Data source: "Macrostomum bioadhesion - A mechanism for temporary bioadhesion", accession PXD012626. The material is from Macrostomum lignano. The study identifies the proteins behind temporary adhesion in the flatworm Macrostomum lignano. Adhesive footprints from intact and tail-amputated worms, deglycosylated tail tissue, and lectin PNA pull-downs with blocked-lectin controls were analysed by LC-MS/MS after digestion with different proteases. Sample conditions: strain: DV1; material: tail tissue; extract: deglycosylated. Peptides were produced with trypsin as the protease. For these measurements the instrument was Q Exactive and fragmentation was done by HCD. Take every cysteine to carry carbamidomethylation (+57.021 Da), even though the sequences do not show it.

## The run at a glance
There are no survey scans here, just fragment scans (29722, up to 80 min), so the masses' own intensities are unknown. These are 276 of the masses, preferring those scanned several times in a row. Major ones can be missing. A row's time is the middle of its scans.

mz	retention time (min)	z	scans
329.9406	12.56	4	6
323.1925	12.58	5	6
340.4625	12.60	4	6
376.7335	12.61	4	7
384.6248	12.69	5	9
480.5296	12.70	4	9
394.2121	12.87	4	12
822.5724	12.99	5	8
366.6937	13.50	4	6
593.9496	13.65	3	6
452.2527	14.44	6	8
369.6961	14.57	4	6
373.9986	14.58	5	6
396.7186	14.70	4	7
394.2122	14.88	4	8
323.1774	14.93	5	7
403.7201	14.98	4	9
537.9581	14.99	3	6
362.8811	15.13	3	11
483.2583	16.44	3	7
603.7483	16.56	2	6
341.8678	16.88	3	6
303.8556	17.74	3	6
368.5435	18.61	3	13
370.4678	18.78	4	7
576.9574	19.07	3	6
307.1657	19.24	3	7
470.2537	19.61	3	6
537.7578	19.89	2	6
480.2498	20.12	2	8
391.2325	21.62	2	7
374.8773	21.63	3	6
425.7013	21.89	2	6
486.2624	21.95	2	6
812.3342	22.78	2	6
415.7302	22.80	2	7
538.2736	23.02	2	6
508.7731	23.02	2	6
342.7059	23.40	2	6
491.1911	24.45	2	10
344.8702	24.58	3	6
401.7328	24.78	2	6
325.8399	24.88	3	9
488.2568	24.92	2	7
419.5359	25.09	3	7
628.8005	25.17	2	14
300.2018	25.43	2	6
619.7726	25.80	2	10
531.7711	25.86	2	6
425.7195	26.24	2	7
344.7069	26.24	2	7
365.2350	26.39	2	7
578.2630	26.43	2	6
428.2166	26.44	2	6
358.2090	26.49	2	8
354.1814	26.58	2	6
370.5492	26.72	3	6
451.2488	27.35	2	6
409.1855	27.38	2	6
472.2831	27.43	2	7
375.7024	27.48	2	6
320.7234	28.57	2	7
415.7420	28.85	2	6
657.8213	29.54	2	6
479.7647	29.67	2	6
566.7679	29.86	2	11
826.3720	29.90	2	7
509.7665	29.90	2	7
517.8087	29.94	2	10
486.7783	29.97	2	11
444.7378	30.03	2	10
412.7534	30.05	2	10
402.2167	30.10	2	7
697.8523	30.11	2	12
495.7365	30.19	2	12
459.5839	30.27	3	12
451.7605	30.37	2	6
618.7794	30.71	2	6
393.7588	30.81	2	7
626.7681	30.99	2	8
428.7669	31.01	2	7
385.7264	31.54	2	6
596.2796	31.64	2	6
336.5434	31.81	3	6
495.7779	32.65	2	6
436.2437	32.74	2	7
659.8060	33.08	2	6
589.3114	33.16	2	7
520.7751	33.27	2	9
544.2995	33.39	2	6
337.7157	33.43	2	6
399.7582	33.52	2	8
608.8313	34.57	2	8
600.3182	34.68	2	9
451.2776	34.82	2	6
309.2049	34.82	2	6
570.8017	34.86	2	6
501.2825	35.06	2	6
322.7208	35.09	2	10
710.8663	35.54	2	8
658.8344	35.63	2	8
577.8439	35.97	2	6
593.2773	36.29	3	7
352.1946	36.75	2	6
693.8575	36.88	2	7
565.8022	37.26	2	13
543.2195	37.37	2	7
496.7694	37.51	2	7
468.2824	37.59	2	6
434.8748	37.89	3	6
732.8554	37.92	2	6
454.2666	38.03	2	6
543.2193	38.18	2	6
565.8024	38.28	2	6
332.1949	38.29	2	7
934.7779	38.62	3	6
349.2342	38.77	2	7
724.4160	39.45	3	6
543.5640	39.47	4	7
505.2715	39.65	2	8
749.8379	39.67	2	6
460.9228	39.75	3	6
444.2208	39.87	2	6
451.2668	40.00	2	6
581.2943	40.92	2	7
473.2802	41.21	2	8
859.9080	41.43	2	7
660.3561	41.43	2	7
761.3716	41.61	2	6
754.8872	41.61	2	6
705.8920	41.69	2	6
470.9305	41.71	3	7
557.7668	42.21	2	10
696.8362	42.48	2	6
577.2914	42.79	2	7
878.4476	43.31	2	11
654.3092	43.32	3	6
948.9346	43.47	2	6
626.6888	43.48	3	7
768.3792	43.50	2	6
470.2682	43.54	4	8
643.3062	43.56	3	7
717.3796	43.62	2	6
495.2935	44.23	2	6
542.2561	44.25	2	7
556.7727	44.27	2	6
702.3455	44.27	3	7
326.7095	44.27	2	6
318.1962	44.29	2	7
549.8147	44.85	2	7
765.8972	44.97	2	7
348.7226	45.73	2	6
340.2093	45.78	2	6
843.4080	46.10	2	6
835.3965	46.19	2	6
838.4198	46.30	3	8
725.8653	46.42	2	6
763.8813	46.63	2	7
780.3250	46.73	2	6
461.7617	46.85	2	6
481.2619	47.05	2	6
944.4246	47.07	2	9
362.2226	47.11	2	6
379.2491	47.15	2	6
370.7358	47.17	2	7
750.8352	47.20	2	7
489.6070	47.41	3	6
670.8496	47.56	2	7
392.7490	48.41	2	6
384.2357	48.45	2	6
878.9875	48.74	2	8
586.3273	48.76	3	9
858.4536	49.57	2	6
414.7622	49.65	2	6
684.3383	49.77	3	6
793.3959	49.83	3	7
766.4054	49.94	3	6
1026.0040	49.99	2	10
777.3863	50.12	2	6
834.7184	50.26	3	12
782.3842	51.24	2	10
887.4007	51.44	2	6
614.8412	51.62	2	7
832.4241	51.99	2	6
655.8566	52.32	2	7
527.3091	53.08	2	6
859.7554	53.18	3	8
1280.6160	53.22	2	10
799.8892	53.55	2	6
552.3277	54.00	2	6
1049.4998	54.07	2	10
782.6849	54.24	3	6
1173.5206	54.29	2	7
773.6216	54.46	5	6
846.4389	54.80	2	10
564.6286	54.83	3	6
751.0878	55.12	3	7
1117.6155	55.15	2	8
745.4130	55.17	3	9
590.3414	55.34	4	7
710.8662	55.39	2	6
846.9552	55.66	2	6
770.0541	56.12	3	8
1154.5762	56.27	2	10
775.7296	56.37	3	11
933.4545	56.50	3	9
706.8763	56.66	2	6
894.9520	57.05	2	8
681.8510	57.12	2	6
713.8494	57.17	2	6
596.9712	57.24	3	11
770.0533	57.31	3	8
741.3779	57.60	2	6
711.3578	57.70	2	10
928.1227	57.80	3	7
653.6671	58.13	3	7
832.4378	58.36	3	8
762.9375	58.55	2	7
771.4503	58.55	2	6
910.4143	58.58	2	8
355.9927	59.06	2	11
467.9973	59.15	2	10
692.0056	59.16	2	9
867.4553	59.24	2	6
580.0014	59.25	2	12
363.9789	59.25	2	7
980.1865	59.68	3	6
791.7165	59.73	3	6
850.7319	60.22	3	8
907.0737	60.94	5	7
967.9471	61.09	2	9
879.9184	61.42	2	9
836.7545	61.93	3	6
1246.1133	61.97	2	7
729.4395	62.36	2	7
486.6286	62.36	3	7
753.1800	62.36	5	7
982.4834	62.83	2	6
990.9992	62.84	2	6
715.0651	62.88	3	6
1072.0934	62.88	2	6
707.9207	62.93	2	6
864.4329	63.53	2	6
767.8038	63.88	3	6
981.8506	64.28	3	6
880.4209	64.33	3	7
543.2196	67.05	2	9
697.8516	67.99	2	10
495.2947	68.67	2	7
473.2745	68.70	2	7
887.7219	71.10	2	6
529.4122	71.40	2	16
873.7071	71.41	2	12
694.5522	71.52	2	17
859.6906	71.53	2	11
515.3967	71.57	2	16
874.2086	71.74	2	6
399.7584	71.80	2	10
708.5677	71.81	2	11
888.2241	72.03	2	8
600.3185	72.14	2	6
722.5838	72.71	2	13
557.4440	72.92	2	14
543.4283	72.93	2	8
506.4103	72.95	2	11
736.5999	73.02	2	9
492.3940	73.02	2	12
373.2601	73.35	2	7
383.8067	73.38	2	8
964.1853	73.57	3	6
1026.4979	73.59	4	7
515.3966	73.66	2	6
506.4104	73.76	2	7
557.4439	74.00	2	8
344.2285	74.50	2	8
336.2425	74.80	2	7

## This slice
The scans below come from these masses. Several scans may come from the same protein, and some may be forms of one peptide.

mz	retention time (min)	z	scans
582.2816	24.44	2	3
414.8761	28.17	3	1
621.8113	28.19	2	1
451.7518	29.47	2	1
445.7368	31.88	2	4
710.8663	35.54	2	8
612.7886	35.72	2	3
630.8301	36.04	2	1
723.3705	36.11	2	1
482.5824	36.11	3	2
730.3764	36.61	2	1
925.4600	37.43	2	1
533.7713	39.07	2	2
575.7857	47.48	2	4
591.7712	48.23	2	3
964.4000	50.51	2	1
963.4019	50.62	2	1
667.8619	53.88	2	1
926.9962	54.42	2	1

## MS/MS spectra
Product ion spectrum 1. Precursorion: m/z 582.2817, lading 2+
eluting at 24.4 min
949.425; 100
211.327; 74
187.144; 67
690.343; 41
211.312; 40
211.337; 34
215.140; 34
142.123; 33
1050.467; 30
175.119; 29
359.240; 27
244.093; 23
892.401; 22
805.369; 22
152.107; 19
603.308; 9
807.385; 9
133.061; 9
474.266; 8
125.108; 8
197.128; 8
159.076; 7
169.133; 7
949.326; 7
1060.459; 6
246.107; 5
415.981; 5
Marked peaks: 175.119 is y1, 359.240 is y3, 474.266 is y4, 603.308 is y5, 690.343 is y6, 805.369 is y7, 892.401 is y8, 949.425 is y9, 1050.467 is y10, 215.140 is b2, 197.128 is b2-H2O, 187.144 is a2, 159.076 is int. TG, 246.107 is int. TGS
Candidates:
* LTGSDSEDALR (confidence 0.99)

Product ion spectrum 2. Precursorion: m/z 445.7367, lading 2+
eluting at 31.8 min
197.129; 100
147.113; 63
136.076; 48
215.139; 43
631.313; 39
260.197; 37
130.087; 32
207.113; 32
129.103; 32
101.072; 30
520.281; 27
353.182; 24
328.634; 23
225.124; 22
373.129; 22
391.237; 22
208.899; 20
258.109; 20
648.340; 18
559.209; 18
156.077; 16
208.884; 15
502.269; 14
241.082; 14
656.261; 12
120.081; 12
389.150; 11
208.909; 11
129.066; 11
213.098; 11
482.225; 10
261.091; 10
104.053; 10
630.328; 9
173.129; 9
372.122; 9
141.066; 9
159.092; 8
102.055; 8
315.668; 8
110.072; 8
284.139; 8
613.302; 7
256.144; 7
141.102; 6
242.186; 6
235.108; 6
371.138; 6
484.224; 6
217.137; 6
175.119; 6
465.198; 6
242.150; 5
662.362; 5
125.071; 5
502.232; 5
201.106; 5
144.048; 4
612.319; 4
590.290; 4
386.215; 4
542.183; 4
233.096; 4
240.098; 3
Marked peaks: 147.113 is y1, 260.197 is y2, 391.237 is y3, 520.281 is y4, 648.340 is y5, 129.103 is y1-H2O, 130.087 is y1-NH3, 242.186 is y2-H2O, 502.269 is y4-H2O, 630.328 is y5-H2O, 631.313 is y5-NH3, 315.668 is y5-H2O++, 225.124 is b2-H2O, 353.182 is b3-H2O, 482.225 is b4-H2O, 102.055 is a1, 215.139 is a2, 371.138 is int. QEM-H2O, 389.150 is int. QEM, 502.232 is int. LQEM, 101.072 is imm. Q, 104.053 is imm. M
Candidates:
* ELQEMLK (confidence 0.99)

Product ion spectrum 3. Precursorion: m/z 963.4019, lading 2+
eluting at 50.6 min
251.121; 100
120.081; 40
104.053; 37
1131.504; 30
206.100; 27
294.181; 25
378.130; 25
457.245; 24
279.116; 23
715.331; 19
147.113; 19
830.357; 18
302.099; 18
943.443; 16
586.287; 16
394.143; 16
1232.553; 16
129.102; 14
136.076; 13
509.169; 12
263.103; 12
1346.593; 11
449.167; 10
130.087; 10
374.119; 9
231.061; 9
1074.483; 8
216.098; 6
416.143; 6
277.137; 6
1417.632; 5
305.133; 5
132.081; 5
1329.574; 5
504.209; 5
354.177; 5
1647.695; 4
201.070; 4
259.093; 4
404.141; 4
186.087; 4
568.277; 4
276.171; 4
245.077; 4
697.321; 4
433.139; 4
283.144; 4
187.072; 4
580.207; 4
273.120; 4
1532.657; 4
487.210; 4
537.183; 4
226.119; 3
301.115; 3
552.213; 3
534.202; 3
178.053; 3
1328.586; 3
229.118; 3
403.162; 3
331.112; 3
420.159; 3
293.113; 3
Marked peaks: 147.113 is y1, 294.181 is y2, 457.245 is y3, 586.287 is y4, 715.331 is y5, 830.357 is y6, 943.443 is y7, 1074.483 is y8, 1131.504 is y9, 1232.553 is y10, 1346.593 is y11, 1417.632 is y12, 1532.657 is y13, 1647.695 is y14, 279.116 is b2, 394.143 is b3, 509.169 is b4, 580.207 is b5, 129.102 is y1-H2O, 130.087 is y1-NH3, 276.171 is y2-H2O, 568.277 is y4-H2O, 697.321 is y5-H2O, 1328.586 is y11-H2O, 1329.574 is y11-NH3, 251.121 is a2, 552.213 is a5, 186.087 is int. AN, 187.072 is int. DA, 216.098 is int. NT, 229.118 is int. LD, 231.061 is int. DD, 245.077 is int. DE, 259.093 is int. EE, 263.103 is int. FD, 273.120 is int. NTG, 293.113 is int. EY, 301.115 is int. DAN, 302.099 is int. DDA, 374.119 is int. DEE, 378.130 is int. FDD, 416.143 is int. DDAN, 449.167 is int. FDDA, 537.183 is int. DEEY, 104.053 is imm. M, 120.081 is imm. F, 136.076 is imm. Y
Candidates:
* MFDDANTGMLDEEYFK (confidence 0.99)

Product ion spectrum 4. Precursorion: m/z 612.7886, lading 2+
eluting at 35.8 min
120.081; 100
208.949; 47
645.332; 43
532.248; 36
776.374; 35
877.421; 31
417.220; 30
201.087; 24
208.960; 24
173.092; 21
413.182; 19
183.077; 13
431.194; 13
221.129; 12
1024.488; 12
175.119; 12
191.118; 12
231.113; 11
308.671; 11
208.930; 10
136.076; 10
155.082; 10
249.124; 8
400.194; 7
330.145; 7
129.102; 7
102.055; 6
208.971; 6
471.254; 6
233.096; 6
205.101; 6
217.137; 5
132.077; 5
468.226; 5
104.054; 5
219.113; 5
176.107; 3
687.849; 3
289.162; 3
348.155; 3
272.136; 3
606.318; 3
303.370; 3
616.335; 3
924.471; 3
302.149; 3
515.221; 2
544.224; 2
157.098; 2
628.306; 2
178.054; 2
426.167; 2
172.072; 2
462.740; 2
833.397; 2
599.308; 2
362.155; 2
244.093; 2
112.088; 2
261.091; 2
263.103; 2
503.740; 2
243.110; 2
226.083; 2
Marked peaks: 175.119 is y1, 289.162 is y2, 417.220 is y3, 532.248 is y4, 645.332 is y5, 776.374 is y6, 877.421 is y7, 1024.488 is y8, 201.087 is b2, 348.155 is b3, 272.136 is y2-NH3, 400.194 is y3-NH3, 515.221 is y4-NH3, 628.306 is y5-NH3, 503.740 is y8-H2O++, 183.077 is b2-H2O, 330.145 is b3-H2O, 431.194 is b4-H2O, 102.055 is a1, 173.092 is a2, 191.118 is int. AF-CO, 205.101 is int. TM-CO, 219.113 is int. AF, 221.129 is int. FT-CO, 231.113 is int. FT-H2O, 233.096 is int. TM, 243.110 is int. QN, 244.093 is int. DQ, 249.124 is int. FT, 104.054 is imm. M, 112.088 is imm. R-NH3, 120.081 is imm. F
Candidates:
* EAFTMIDQNR (confidence 0.99)

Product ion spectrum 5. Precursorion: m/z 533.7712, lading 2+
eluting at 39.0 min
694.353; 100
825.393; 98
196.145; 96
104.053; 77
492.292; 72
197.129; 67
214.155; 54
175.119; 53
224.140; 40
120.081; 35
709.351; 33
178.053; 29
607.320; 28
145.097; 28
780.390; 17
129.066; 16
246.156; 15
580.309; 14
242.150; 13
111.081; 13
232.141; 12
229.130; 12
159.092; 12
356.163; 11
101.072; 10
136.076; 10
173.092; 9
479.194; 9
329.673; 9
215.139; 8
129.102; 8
Marked peaks: 175.119 is y1, 246.156 is y2, 492.292 is y4, 607.320 is y5, 694.353 is y6, 825.393 is y7, 242.150 is b2, 229.130 is y2-NH3, 224.140 is b2-H2O, 356.163 is b3-NH3, 101.072 is a1, 214.155 is a2, 104.053 is imm. M, 120.081 is imm. F
Candidates:
* QLMSDFVAR (confidence 0.99)

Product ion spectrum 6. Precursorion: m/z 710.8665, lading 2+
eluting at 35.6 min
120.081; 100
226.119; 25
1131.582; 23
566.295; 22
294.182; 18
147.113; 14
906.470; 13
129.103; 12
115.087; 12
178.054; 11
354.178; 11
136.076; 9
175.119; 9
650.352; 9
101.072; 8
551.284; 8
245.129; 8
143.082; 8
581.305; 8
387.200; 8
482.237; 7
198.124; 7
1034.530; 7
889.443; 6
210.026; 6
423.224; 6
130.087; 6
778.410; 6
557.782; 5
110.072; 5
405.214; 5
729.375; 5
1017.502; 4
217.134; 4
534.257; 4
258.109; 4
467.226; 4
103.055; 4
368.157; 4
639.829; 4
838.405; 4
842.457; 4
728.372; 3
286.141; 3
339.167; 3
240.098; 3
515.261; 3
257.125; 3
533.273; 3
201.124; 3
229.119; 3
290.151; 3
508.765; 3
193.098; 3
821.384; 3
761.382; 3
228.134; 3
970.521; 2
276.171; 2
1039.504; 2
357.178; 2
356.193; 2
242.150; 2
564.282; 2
Marked peaks: 147.113 is y1, 294.182 is y2, 423.224 is y3, 551.284 is y4, 650.352 is y5, 778.410 is y6, 906.470 is y7, 1034.530 is y8, 1131.582 is y9, 566.295 is y9++, 639.829 is y10++, 143.082 is b2, 290.151 is b3, 387.200 is b4, 515.261 is b5, 129.103 is y1-H2O, 130.087 is y1-NH3, 276.171 is y2-H2O, 405.214 is y3-H2O, 533.273 is y4-H2O, 534.257 is y4-NH3, 761.382 is y6-NH3, 889.443 is y7-NH3, 1017.502 is y8-NH3, 508.765 is y8-H2O++, 557.782 is y9-NH3++, 115.087 is a2, 198.124 is int. PQ-CO, 217.134 is int. FP-CO, 226.119 is int. PQ, 228.134 is int. QV, 240.098 is int. QE-H2O, 245.129 is int. FP, 257.125 is int. QQ, 258.109 is int. QE, 339.167 is int. VQE-H2O, 354.178 is int. PQQ, 356.193 is int. QQV, 357.178 is int. VQE, 482.237 is int. PQQQ, 581.305 is int. PQQQV, 101.072 is imm. Q, 120.081 is imm. F
Candidates:
* AAFPQQQVQEFK (confidence 0.99)

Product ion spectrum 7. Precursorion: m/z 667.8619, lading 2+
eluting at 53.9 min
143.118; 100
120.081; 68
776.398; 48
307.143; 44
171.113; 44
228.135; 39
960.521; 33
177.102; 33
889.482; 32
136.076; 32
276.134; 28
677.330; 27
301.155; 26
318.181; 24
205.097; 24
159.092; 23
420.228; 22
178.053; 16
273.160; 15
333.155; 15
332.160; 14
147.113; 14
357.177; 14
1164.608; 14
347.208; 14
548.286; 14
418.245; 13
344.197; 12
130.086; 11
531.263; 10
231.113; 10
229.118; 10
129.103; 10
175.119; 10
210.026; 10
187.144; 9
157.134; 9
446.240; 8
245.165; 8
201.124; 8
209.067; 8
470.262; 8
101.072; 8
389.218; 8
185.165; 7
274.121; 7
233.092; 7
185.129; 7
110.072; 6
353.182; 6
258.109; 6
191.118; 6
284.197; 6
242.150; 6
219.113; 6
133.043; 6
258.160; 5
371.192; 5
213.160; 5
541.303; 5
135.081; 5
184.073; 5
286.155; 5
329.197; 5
Marked peaks: 147.113 is y1, 307.143 is y2, 420.228 is y3, 548.286 is y4, 677.330 is y5, 776.398 is y6, 889.482 is y7, 960.521 is y8, 1164.608 is y10, 171.113 is b2, 228.135 is b3, 446.240 is b5, 129.103 is y1-H2O, 130.086 is y1-NH3, 531.263 is y4-NH3, 143.118 is a2, 418.245 is a5, 157.134 is int. AI-CO, 177.102 is int. GF-CO, 185.129 is int. AI, 185.165 is int. IV-CO, 191.118 is int. FA-CO, 201.124 is int. VE-CO, 205.097 is int. GF, 213.160 is int. IV, 219.113 is int. FA, 229.118 is int. VE, 242.150 is int. QL, 258.109 is int. EQ, 274.121 is int. LC, 276.134 is int. GFA, 284.197 is int. AIV, 318.181 is int. IGF, 353.182 is int. EQL-H2O, 357.177 is int. VEQ, 371.192 is int. EQL, 389.218 is int. IGFA, 470.262 is int. IVEQ, 101.072 is imm. Q, 120.081 is imm. F, 133.043 is imm. C(cam)
Candidates:
* GIGFAIVEQLCK (confidence 0.99)

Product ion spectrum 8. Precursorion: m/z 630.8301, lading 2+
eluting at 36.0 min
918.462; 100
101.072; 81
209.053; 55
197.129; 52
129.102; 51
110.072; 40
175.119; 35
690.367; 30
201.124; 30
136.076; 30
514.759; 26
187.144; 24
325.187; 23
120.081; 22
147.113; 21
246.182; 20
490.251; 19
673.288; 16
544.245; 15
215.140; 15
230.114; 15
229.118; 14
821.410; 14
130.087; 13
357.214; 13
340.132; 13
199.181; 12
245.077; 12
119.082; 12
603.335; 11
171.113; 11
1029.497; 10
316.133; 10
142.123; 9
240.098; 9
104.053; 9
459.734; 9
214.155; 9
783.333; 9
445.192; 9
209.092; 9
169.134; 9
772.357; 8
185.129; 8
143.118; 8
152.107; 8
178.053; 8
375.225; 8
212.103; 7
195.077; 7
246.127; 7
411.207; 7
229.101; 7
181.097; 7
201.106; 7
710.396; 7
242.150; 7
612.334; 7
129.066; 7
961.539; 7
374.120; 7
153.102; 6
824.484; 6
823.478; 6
Marked peaks: 147.113 is y1, 246.182 is y2, 375.225 is y3, 490.251 is y4, 603.335 is y5, 690.367 is y6, 821.410 is y7, 411.207 is y7++, 918.462 is y8, 459.734 is y8++, 215.140 is b2, 129.102 is y1-H2O, 130.087 is y1-NH3, 357.214 is y3-H2O, 1029.497 is y9-NH3, 514.759 is y9-H2O++, 197.129 is b2-H2O, 325.187 is b3-H2O, 187.144 is a2, 316.133 is int. PMS, 445.192 is int. SLDE, 544.245 is int. PMSLD, 673.288 is int. PMSLDE, 101.072 is imm. Q, 104.053 is imm. M
Candidates:
* LTQPMSLDEVK (confidence 0.99)

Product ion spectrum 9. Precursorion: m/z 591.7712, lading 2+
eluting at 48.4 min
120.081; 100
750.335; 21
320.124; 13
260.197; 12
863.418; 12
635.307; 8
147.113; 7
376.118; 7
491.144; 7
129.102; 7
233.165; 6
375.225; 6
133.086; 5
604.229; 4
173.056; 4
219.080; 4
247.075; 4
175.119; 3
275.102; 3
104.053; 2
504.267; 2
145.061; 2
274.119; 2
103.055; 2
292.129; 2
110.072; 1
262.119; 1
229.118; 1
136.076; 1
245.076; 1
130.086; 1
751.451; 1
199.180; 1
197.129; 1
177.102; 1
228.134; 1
Marked peaks: 147.113 is y1, 260.197 is y2, 375.225 is y3, 504.267 is y4, 635.307 is y5, 750.335 is y6, 863.418 is y7, 173.056 is b2, 320.124 is b3, 129.102 is y1-H2O, 130.086 is y1-NH3, 145.061 is a2, 292.129 is a3, 219.080 is int. DM-CO, 229.118 is int. ID, 245.076 is int. ED, 247.075 is int. DM, 376.118 is int. DME, 491.144 is int. DMED, 104.053 is imm. M, 120.081 is imm. F
Candidates:
* DGFIDMEDLK (confidence 0.99)

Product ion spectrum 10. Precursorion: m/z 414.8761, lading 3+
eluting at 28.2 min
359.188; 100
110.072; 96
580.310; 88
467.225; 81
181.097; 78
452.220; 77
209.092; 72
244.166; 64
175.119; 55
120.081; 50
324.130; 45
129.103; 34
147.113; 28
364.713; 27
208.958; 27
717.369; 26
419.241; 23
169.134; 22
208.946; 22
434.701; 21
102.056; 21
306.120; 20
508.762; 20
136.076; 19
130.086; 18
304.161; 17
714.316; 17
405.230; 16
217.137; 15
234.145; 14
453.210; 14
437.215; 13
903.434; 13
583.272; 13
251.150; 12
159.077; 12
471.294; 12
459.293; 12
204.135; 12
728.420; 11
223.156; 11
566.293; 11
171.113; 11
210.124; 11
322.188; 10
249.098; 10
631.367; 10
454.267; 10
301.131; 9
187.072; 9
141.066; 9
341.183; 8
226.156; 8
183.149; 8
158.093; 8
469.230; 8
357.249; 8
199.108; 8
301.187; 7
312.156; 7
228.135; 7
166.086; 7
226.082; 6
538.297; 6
Marked peaks: 175.119 is y1, 304.161 is y2, 467.225 is y3, 580.310 is y4, 717.369 is y5, 359.188 is y5++, 903.434 is y7, 452.220 is y7++, 508.762 is y8++, 158.093 is y1-NH3, 209.092 is b2-H2O, 102.056 is a1, 199.108 is a2, 159.077 is int. GE-CO, 171.113 is int. IG, 187.072 is int. GE, 223.156 is int. HL-CO, 251.150 is int. HL, 306.120 is int. GEH-H2O, 324.130 is int. GEH, 437.215 is int. IGEH, 110.072 is imm. H, 136.076 is imm. Y
Candidates:
* EPIGEHLYER (confidence 0.99)

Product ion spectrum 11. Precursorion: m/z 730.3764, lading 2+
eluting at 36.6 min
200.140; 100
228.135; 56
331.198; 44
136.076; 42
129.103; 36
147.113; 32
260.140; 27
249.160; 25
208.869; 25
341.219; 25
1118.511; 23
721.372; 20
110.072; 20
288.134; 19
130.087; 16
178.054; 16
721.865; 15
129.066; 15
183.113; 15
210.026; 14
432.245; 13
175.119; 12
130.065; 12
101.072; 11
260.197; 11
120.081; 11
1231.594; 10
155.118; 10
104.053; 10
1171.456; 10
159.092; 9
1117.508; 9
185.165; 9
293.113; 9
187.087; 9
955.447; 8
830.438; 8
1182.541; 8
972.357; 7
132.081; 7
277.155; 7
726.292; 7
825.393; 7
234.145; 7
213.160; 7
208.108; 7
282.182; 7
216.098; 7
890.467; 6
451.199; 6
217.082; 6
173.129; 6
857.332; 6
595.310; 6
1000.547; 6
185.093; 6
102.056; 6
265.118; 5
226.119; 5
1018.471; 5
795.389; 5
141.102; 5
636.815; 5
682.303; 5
Marked peaks: 147.113 is y1, 260.197 is y2, 890.467 is y7, 226.119 is b2, 129.103 is y1-H2O, 130.087 is y1-NH3, 1000.547 is y8-H2O, 208.108 is b2-H2O, 682.303 is b6-NH3, 795.389 is b7-NH3, 1182.541 is b10-H2O, 101.072 is a1, 721.372 is precursor-H2O++, 721.865 is precursor-NH3++, 102.056 is imm. E, 104.053 is imm. M
Candidates:
* QPTDKELQEMLK (confidence 0.90)

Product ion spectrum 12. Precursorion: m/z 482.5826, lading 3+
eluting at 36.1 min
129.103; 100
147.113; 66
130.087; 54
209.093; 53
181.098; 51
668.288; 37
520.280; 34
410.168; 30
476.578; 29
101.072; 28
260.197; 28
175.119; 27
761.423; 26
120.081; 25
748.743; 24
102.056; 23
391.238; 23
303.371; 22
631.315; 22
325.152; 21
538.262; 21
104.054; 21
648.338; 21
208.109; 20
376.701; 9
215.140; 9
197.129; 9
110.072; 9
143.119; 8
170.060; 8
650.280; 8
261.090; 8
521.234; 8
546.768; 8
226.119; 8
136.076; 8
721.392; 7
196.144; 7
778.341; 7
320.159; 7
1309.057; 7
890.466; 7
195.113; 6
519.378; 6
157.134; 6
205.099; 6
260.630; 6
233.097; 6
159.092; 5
Against scan 2, this peptide measures about 555.27 Da heavier. Recurring here: scan 2's y1, y2, y3, y4 and y5.
Marked peaks: 147.113 is y1, 260.197 is y2, 391.238 is y3, 520.280 is y4, 648.338 is y5, 761.423 is y6, 890.466 is y7, 226.119 is b2, 129.103 is y1-H2O, 130.087 is y1-NH3, 631.315 is y5-NH3, 208.109 is b2-H2O, 209.093 is b2-NH3, 410.168 is b4-H2O, 538.262 is b5-H2O, 668.288 is b6-NH3, 101.072 is a1, 476.578 is precursor-H2O+++, 233.097 is int. EM-CO, 261.090 is int. EM, 102.056 is imm. E, 104.054 is imm. M
Candidates:
* QPSDKELQEMLK (confidence 0.99)

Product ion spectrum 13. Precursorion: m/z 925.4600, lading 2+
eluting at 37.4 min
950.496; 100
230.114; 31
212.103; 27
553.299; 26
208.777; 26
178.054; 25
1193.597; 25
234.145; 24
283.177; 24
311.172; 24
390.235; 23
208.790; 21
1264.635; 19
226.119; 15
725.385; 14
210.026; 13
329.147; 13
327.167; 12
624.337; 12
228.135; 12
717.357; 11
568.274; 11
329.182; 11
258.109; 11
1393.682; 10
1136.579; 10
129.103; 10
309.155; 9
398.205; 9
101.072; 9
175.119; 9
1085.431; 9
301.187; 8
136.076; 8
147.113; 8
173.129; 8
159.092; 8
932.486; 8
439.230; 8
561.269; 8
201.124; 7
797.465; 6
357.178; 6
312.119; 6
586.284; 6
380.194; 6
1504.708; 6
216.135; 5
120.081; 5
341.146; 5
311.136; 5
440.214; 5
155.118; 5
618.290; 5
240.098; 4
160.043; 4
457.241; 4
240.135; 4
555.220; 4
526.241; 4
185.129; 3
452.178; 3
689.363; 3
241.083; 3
Marked peaks: 147.113 is y1, 234.145 is y2, 390.235 is y4, 553.299 is y5, 624.337 is y6, 725.385 is y7, 950.496 is y9, 1136.579 is y10, 1193.597 is y11, 1264.635 is y12, 1393.682 is y13, 230.114 is b3, 329.182 is b4, 457.241 is b5, 586.284 is b6, 129.103 is y1-H2O, 216.135 is y2-H2O, 932.486 is y9-H2O, 1504.708 is y14-NH3, 212.103 is b3-H2O, 311.172 is b4-H2O, 439.230 is b5-H2O, 440.214 is b5-NH3, 568.274 is b6-H2O, 101.072 is a2, 301.187 is a4, 173.129 is int. TV-CO, 201.124 is int. TV, 226.119 is int. PQ, 228.135 is int. VQ, 240.098 is int. QE-H2O, 258.109 is int. QE, 309.155 is int. PQT-H2O, 311.136 is int. QEA-H2O, 327.167 is int. PQT, 329.147 is int. QEA, 357.178 is int. VQE, 398.205 is int. PQTA, 561.269 is int. PQTAY, 618.290 is int. PQTAYG, 136.076 is imm. Y, 159.092 is imm. W
Candidates:
* AGTVQEAGWPQTAYGVSK (confidence 0.99)

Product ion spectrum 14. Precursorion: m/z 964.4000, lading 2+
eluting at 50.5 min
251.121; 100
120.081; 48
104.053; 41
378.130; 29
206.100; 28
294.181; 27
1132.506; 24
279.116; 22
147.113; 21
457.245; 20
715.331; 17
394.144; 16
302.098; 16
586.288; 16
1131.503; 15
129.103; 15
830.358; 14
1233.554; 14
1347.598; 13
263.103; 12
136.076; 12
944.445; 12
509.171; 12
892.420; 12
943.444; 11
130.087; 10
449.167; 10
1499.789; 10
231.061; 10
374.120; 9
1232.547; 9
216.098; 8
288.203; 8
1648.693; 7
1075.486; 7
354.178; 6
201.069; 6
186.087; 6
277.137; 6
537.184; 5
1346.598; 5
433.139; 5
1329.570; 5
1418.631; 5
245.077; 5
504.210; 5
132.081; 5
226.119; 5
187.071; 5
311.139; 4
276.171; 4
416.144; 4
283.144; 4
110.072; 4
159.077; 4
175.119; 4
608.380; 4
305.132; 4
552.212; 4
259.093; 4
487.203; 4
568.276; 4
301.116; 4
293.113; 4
Marked peaks: 147.113 is y1, 294.181 is y2, 457.245 is y3, 586.288 is y4, 715.331 is y5, 830.358 is y6, 943.444 is y7, 1131.503 is y9, 1232.547 is y10, 279.116 is b2, 394.144 is b3, 509.171 is b4, 129.103 is y1-H2O, 130.087 is y1-NH3, 276.171 is y2-H2O, 568.276 is y4-H2O, 1329.570 is y11-H2O, 251.121 is a2, 159.077 is int. TG, 187.071 is int. DA, 231.061 is int. DD, 245.077 is int. DE, 259.093 is int. EE, 263.103 is int. FD, 283.144 is int. YF-CO, 293.113 is int. EY, 302.098 is int. DDA, 311.139 is int. YF, 374.120 is int. DEE, 378.130 is int. FDD, 449.167 is int. FDDA, 487.203 is int. LDEE, 537.184 is int. DEEY, 104.053 is imm. M, 120.081 is imm. F, 136.076 is imm. Y, 944.445 is y7 isotope, 1132.506 is y9 isotope, 1233.554 is y10 isotope
Candidates:
* MFDDAN(+0.98)TGMLDEEYFK with an M+1 precursor (confidence 0.80)
* MFDDANTGMLDEEYFK with an M+2 precursor (confidence 0.10)

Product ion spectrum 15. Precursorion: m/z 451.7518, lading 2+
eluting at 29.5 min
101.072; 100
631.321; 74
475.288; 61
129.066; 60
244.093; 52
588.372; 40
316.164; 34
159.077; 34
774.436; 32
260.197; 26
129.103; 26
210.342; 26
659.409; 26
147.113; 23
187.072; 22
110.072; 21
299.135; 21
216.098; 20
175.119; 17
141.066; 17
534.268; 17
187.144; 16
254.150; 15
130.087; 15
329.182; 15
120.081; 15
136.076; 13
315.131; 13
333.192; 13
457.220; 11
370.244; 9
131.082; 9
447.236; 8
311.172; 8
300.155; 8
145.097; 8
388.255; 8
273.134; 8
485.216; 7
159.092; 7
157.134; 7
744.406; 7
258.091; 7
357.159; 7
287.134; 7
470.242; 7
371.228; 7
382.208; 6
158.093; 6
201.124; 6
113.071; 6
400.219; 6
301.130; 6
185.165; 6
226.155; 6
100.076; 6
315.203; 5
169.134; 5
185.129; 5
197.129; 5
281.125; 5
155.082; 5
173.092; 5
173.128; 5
Marked peaks: 147.113 is y1, 260.197 is y2, 388.255 is y3, 475.288 is y4, 588.372 is y5, 659.409 is y6, 774.436 is y7, 129.066 is b2, 244.093 is b3, 315.131 is b4, 129.103 is y1-H2O, 130.087 is y1-NH3, 370.244 is y3-H2O, 371.228 is y3-NH3, 101.072 is a2, 216.098 is a3, 287.134 is a4, 157.134 is int. AL-CO, 159.077 is int. AD-CO, 173.128 is int. LS-CO, 185.129 is int. AL, 187.072 is int. AD, 201.124 is int. LS, 300.155 is int. DAL, 311.172 is int. LSQ-H2O, 329.182 is int. LSQ, 400.219 is int. ALSQ
Candidates:
* GADALSQLK (confidence 0.99)

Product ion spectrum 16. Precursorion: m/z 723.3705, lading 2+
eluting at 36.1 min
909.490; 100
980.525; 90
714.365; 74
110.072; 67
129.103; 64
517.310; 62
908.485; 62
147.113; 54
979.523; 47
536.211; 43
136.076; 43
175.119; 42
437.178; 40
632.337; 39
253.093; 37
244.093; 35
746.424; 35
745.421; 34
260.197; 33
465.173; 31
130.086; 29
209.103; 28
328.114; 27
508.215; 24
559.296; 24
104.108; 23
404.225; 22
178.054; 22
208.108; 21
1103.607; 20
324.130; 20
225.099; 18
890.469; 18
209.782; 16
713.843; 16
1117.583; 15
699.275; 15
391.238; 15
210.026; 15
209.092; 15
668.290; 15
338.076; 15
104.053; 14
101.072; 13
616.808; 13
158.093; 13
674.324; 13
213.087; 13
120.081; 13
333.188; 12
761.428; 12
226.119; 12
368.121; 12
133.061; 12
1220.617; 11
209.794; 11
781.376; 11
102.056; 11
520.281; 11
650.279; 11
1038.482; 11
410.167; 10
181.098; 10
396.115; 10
The same neutral mass as scan 12, in a different charge state and at about the same time. Recurring here: scan 12's b2, y1, y2, y3, y4, y6 and y7.
Marked peaks: 147.113 is y1, 260.197 is y2, 391.238 is y3, 520.281 is y4, 761.428 is y6, 890.469 is y7, 1220.617 is y10, 226.119 is b2, 129.103 is y1-H2O, 130.086 is y1-NH3, 208.108 is b2-H2O, 209.092 is b2-NH3, 410.167 is b4-H2O, 668.290 is b6-NH3, 781.376 is b7-NH3, 1038.482 is b9-NH3, 101.072 is a1, 714.365 is precursor-H2O++, 102.056 is imm. E, 104.053 is imm. M
Candidates:
* QPSDKELQEMLK (confidence 0.99)

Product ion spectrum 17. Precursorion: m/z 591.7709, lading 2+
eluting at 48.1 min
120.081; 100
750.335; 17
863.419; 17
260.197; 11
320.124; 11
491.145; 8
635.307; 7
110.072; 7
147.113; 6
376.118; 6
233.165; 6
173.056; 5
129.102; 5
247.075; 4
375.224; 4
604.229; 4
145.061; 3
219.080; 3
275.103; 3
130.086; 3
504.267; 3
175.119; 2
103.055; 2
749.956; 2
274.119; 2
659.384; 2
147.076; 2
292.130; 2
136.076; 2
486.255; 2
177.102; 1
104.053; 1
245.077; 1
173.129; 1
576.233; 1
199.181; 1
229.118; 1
Same precursor as scan 9 and at about the same time. The peaks in common include that scan's b3, y1, y2, y3, y4, y5, y6 and y7.
Marked peaks: 147.113 is y1, 260.197 is y2, 375.224 is y3, 504.267 is y4, 635.307 is y5, 750.335 is y6, 863.419 is y7, 173.056 is b2, 320.124 is b3, 129.102 is y1-H2O, 130.086 is y1-NH3, 486.255 is y4-H2O, 145.061 is a2, 292.130 is a3, 219.080 is int. DM-CO, 229.118 is int. ID, 245.077 is int. ED, 247.075 is int. DM, 376.118 is int. DME, 491.145 is int. DMED, 104.053 is imm. M, 120.081 is imm. F
Candidates:
* DGFIDMEDLK (confidence 0.99)

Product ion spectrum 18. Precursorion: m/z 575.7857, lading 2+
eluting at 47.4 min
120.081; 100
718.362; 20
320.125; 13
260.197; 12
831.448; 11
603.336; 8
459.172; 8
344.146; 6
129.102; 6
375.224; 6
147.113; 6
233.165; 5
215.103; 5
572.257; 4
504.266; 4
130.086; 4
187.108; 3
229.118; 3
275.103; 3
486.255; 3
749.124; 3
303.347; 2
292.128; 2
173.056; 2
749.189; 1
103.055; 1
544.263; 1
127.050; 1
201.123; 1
Marked peaks: 147.113 is y1, 260.197 is y2, 375.224 is y3, 504.266 is y4, 603.336 is y5, 718.362 is y6, 831.448 is y7, 173.056 is b2, 320.125 is b3, 129.102 is y1-H2O, 130.086 is y1-NH3, 486.255 is y4-H2O, 292.128 is a3, 187.108 is int. DV-CO, 201.123 is int. ID-CO, 215.103 is int. DV, 229.118 is int. ID, 344.146 is int. DVE, 459.172 is int. DVED, 120.081 is imm. F
Candidates:
* DGFIDVEDLK (confidence 0.99)

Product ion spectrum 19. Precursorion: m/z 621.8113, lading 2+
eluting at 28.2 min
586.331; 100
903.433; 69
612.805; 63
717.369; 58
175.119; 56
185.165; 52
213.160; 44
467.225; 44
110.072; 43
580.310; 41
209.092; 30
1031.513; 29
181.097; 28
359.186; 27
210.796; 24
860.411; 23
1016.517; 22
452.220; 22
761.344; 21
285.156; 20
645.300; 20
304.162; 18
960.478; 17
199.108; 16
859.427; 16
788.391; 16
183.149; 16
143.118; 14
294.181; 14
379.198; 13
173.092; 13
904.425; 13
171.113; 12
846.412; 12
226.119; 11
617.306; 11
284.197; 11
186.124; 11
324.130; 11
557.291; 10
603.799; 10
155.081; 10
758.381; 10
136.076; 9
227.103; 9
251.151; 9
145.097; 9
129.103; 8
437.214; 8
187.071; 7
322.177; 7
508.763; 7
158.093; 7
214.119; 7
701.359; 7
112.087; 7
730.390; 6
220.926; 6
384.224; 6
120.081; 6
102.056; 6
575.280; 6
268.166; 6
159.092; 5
Same neutral mass as scan 10, in a different charge state and at about the same time. The peaks in common include scan 10's y2, y3, y4, y5, y5++, y7, y7++ and y8++.
Marked peaks: 175.119 is y1, 304.162 is y2, 467.225 is y3, 580.310 is y4, 717.369 is y5, 359.186 is y5++, 846.412 is y6, 903.433 is y7, 452.220 is y7++, 1016.517 is y8, 508.763 is y8++, 557.291 is y9++, 227.103 is b2, 158.093 is y1-NH3, 209.092 is b2-H2O, 322.177 is b3-H2O, 379.198 is b4-H2O, 645.300 is b6-H2O, 758.381 is b7-H2O, 102.056 is a1, 199.108 is a2, 612.805 is precursor-H2O++, 143.118 is int. IG-CO, 171.113 is int. IG, 187.071 is int. GE, 251.151 is int. HL, 268.166 is int. PIG, 324.130 is int. GEH, 437.214 is int. IGEH, 110.072 is imm. H, 112.087 is imm. R-NH3, 136.076 is imm. Y
Candidates:
* EPIGEHLYER (confidence 0.99)

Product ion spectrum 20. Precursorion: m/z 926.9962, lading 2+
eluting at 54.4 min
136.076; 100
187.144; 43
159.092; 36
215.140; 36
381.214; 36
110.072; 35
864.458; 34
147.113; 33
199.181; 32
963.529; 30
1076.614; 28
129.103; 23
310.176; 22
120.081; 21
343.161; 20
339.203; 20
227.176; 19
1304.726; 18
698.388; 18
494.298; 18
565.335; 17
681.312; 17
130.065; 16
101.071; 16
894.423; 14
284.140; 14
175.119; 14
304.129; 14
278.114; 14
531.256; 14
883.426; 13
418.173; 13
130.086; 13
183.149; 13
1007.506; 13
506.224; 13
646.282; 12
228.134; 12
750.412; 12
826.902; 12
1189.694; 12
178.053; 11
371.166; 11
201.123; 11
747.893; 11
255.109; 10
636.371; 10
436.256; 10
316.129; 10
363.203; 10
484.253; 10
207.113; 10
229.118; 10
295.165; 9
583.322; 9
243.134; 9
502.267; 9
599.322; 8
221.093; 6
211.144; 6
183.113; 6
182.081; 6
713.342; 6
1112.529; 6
Marked peaks: 147.113 is y1, 310.176 is y2, 381.214 is y3, 494.298 is y4, 565.335 is y5, 636.371 is y6, 750.412 is y7, 864.458 is y8, 963.529 is y9, 1076.614 is y10, 1189.694 is y11, 1304.726 is y12, 129.103 is y1-H2O, 130.086 is y1-NH3, 363.203 is y3-H2O, 304.129 is b3-H2O, 418.173 is b5-H2O, 531.256 is b6-H2O, 646.282 is b7-H2O, 228.134 is int. GGL, 278.114 is int. YGG, 343.161 is int. GGLD, 371.166 is int. NNAA, 136.076 is imm. Y
Candidates:
* GTYGGLDILVNNAAIAYK (confidence 0.99)

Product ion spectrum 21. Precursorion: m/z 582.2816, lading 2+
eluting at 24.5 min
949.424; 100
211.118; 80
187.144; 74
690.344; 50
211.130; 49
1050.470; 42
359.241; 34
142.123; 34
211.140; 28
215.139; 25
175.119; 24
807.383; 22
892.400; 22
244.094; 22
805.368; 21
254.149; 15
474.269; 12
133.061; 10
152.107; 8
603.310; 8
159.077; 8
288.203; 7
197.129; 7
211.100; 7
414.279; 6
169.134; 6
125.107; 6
Same precursor as scan 1 and at about the same time. The peaks in common include that scan's y3, y4, y5, y6, y7, y8, y9 and y10.
Marked peaks: 175.119 is y1, 288.203 is y2, 359.241 is y3, 474.269 is y4, 603.310 is y5, 690.344 is y6, 805.368 is y7, 892.400 is y8, 949.424 is y9, 1050.470 is y10, 215.139 is b2, 197.129 is b2-H2O, 254.149 is b3-H2O, 187.144 is a2, 159.077 is int. TG
Candidates:
* LTGSDSEDALR (confidence 0.99)

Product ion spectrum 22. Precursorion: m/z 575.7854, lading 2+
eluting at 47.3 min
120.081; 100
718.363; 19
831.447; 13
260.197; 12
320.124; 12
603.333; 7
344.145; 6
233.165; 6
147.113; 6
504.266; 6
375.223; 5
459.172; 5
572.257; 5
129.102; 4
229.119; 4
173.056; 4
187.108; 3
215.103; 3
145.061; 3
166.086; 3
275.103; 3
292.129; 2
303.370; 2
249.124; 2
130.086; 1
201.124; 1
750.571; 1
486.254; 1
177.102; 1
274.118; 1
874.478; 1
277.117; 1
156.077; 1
Same precursor as scan 18 and at about the same time. Shared peaks include that scan's b3, y1, y2, y3, y4, y5, y6 and y7.
Marked peaks: 147.113 is y1, 260.197 is y2, 375.223 is y3, 504.266 is y4, 603.333 is y5, 718.363 is y6, 831.447 is y7, 173.056 is b2, 320.124 is b3, 129.102 is y1-H2O, 130.086 is y1-NH3, 486.254 is y4-H2O, 145.061 is a2, 292.129 is a3, 187.108 is int. DV-CO, 201.124 is int. ID-CO, 215.103 is int. DV, 229.119 is int. ID, 344.145 is int. DVE, 459.172 is int. DVED, 120.081 is imm. F
Candidates:
* DGFIDVEDLK (confidence 0.99)

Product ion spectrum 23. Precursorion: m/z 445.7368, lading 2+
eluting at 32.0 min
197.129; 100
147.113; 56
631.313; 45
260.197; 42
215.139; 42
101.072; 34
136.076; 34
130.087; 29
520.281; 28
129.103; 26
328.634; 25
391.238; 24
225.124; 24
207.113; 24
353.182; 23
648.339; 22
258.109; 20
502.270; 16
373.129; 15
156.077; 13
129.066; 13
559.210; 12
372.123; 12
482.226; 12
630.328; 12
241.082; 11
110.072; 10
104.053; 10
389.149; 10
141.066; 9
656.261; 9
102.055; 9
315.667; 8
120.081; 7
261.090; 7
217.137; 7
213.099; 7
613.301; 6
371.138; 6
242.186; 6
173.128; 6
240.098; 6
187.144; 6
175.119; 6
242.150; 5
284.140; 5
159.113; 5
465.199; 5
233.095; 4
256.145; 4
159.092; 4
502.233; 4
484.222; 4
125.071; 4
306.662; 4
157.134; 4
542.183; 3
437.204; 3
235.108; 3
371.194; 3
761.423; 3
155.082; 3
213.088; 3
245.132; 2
Same precursor as scan 2 and at about the same time. Shared peaks include scan 2's y1, y2, y3, y4 and y5.
Marked peaks: 147.113 is y1, 260.197 is y2, 391.238 is y3, 520.281 is y4, 648.339 is y5, 761.423 is y6, 371.194 is b3, 129.103 is y1-H2O, 130.087 is y1-NH3, 242.186 is y2-H2O, 502.270 is y4-H2O, 630.328 is y5-H2O, 631.313 is y5-NH3, 315.667 is y5-H2O++, 225.124 is b2-H2O, 353.182 is b3-H2O, 482.226 is b4-H2O, 102.055 is a1, 215.139 is a2, 217.137 is int. ML-CO, 233.095 is int. EM-CO, 240.098 is int. QE-H2O, 242.150 is int. LQ, 245.132 is int. ML, 258.109 is int. QE, 261.090 is int. EM, 371.138 is int. QEM-H2O, 389.149 is int. QEM, 502.233 is int. LQEM, 101.072 is imm. Q, 104.053 is imm. M
Candidates:
* ELQEMLK (confidence 0.99)

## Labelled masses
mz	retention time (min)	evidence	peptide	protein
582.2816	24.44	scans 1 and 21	LTGSDSEDALR	a variant or close relative of Uncharacterized protein (A0A267DI56)
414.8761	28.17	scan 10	EPIGEHLYER	carbonyl reductase (NADPH) (A0A1I8HMV1)
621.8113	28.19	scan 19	EPIGEHLYER	carbonyl reductase (NADPH) (A0A1I8HMV1)
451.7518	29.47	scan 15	GADALSQLK	carbonyl reductase (NADPH) (A0A1I8HMV1)
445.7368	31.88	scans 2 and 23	ELQEMLK	Uncharacterized protein (A0A267DI56)
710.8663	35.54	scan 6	AAFPQQQVQEFK	Uncharacterized protein (A0A267DI56)
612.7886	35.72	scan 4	EAFTMIDQNR	Uncharacterized protein (A0A267DI56)
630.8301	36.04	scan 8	LTQPMSLDEVK	carbonyl reductase (NADPH) (A0A1I8HMV1)
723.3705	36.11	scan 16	QPSDKELQEMLK	a variant or close relative of Uncharacterized protein (A0A267DI56)
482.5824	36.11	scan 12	QPSDKELQEMLK	a variant or close relative of Uncharacterized protein (A0A267DI56)
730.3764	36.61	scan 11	QPTDKELQEMLK	Uncharacterized protein (A0A267DI56)
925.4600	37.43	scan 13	AGTVQEAGWPQTAYGVSK	carbonyl reductase (NADPH) (A0A1I8HMV1)
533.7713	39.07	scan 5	QLMSDFVAR	carbonyl reductase (NADPH) (A0A1I8HMV1)
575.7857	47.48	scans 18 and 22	DGFIDVEDLK	Uncharacterized protein (A0A267DI56)
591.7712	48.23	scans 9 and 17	DGFIDMEDLK	a variant or close relative of Uncharacterized protein (A0A267DI56)
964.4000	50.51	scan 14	MFDDAN(+0.98)TGMLDEEYFK with an M+1 precursor (uncertain)	a variant or close relative of Uncharacterized protein (A0A267DI56)
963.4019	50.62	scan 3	MFDDANTGMLDEEYFK	a variant or close relative of Uncharacterized protein (A0A267DI56)
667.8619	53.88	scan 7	GIGFAIVEQLCK	carbonyl reductase (NADPH) (A0A1I8HMV1)
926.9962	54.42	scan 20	GTYGGLDILVNNAAIAYK	carbonyl reductase (NADPH) (A0A1I8HMV1)

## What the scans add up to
- Scans 1, 2, 3, 4, 6, 9, 11, 12, 14, 16, 17, 18, 21, 22 and 23: 9 peptides of Uncharacterized protein (BOX15_Mlig010589g1, A0A267DI56) or of its close relatives.
- Scans 5, 7, 8, 10, 13, 15, 19 and 20: 7 peptides of carbonyl reductase (NADPH) (A0A1I8HMV1). These scans cover residues 45-53, 160-179, 182-199, 260-269, 300-311 and 365-382 of its 567 residues.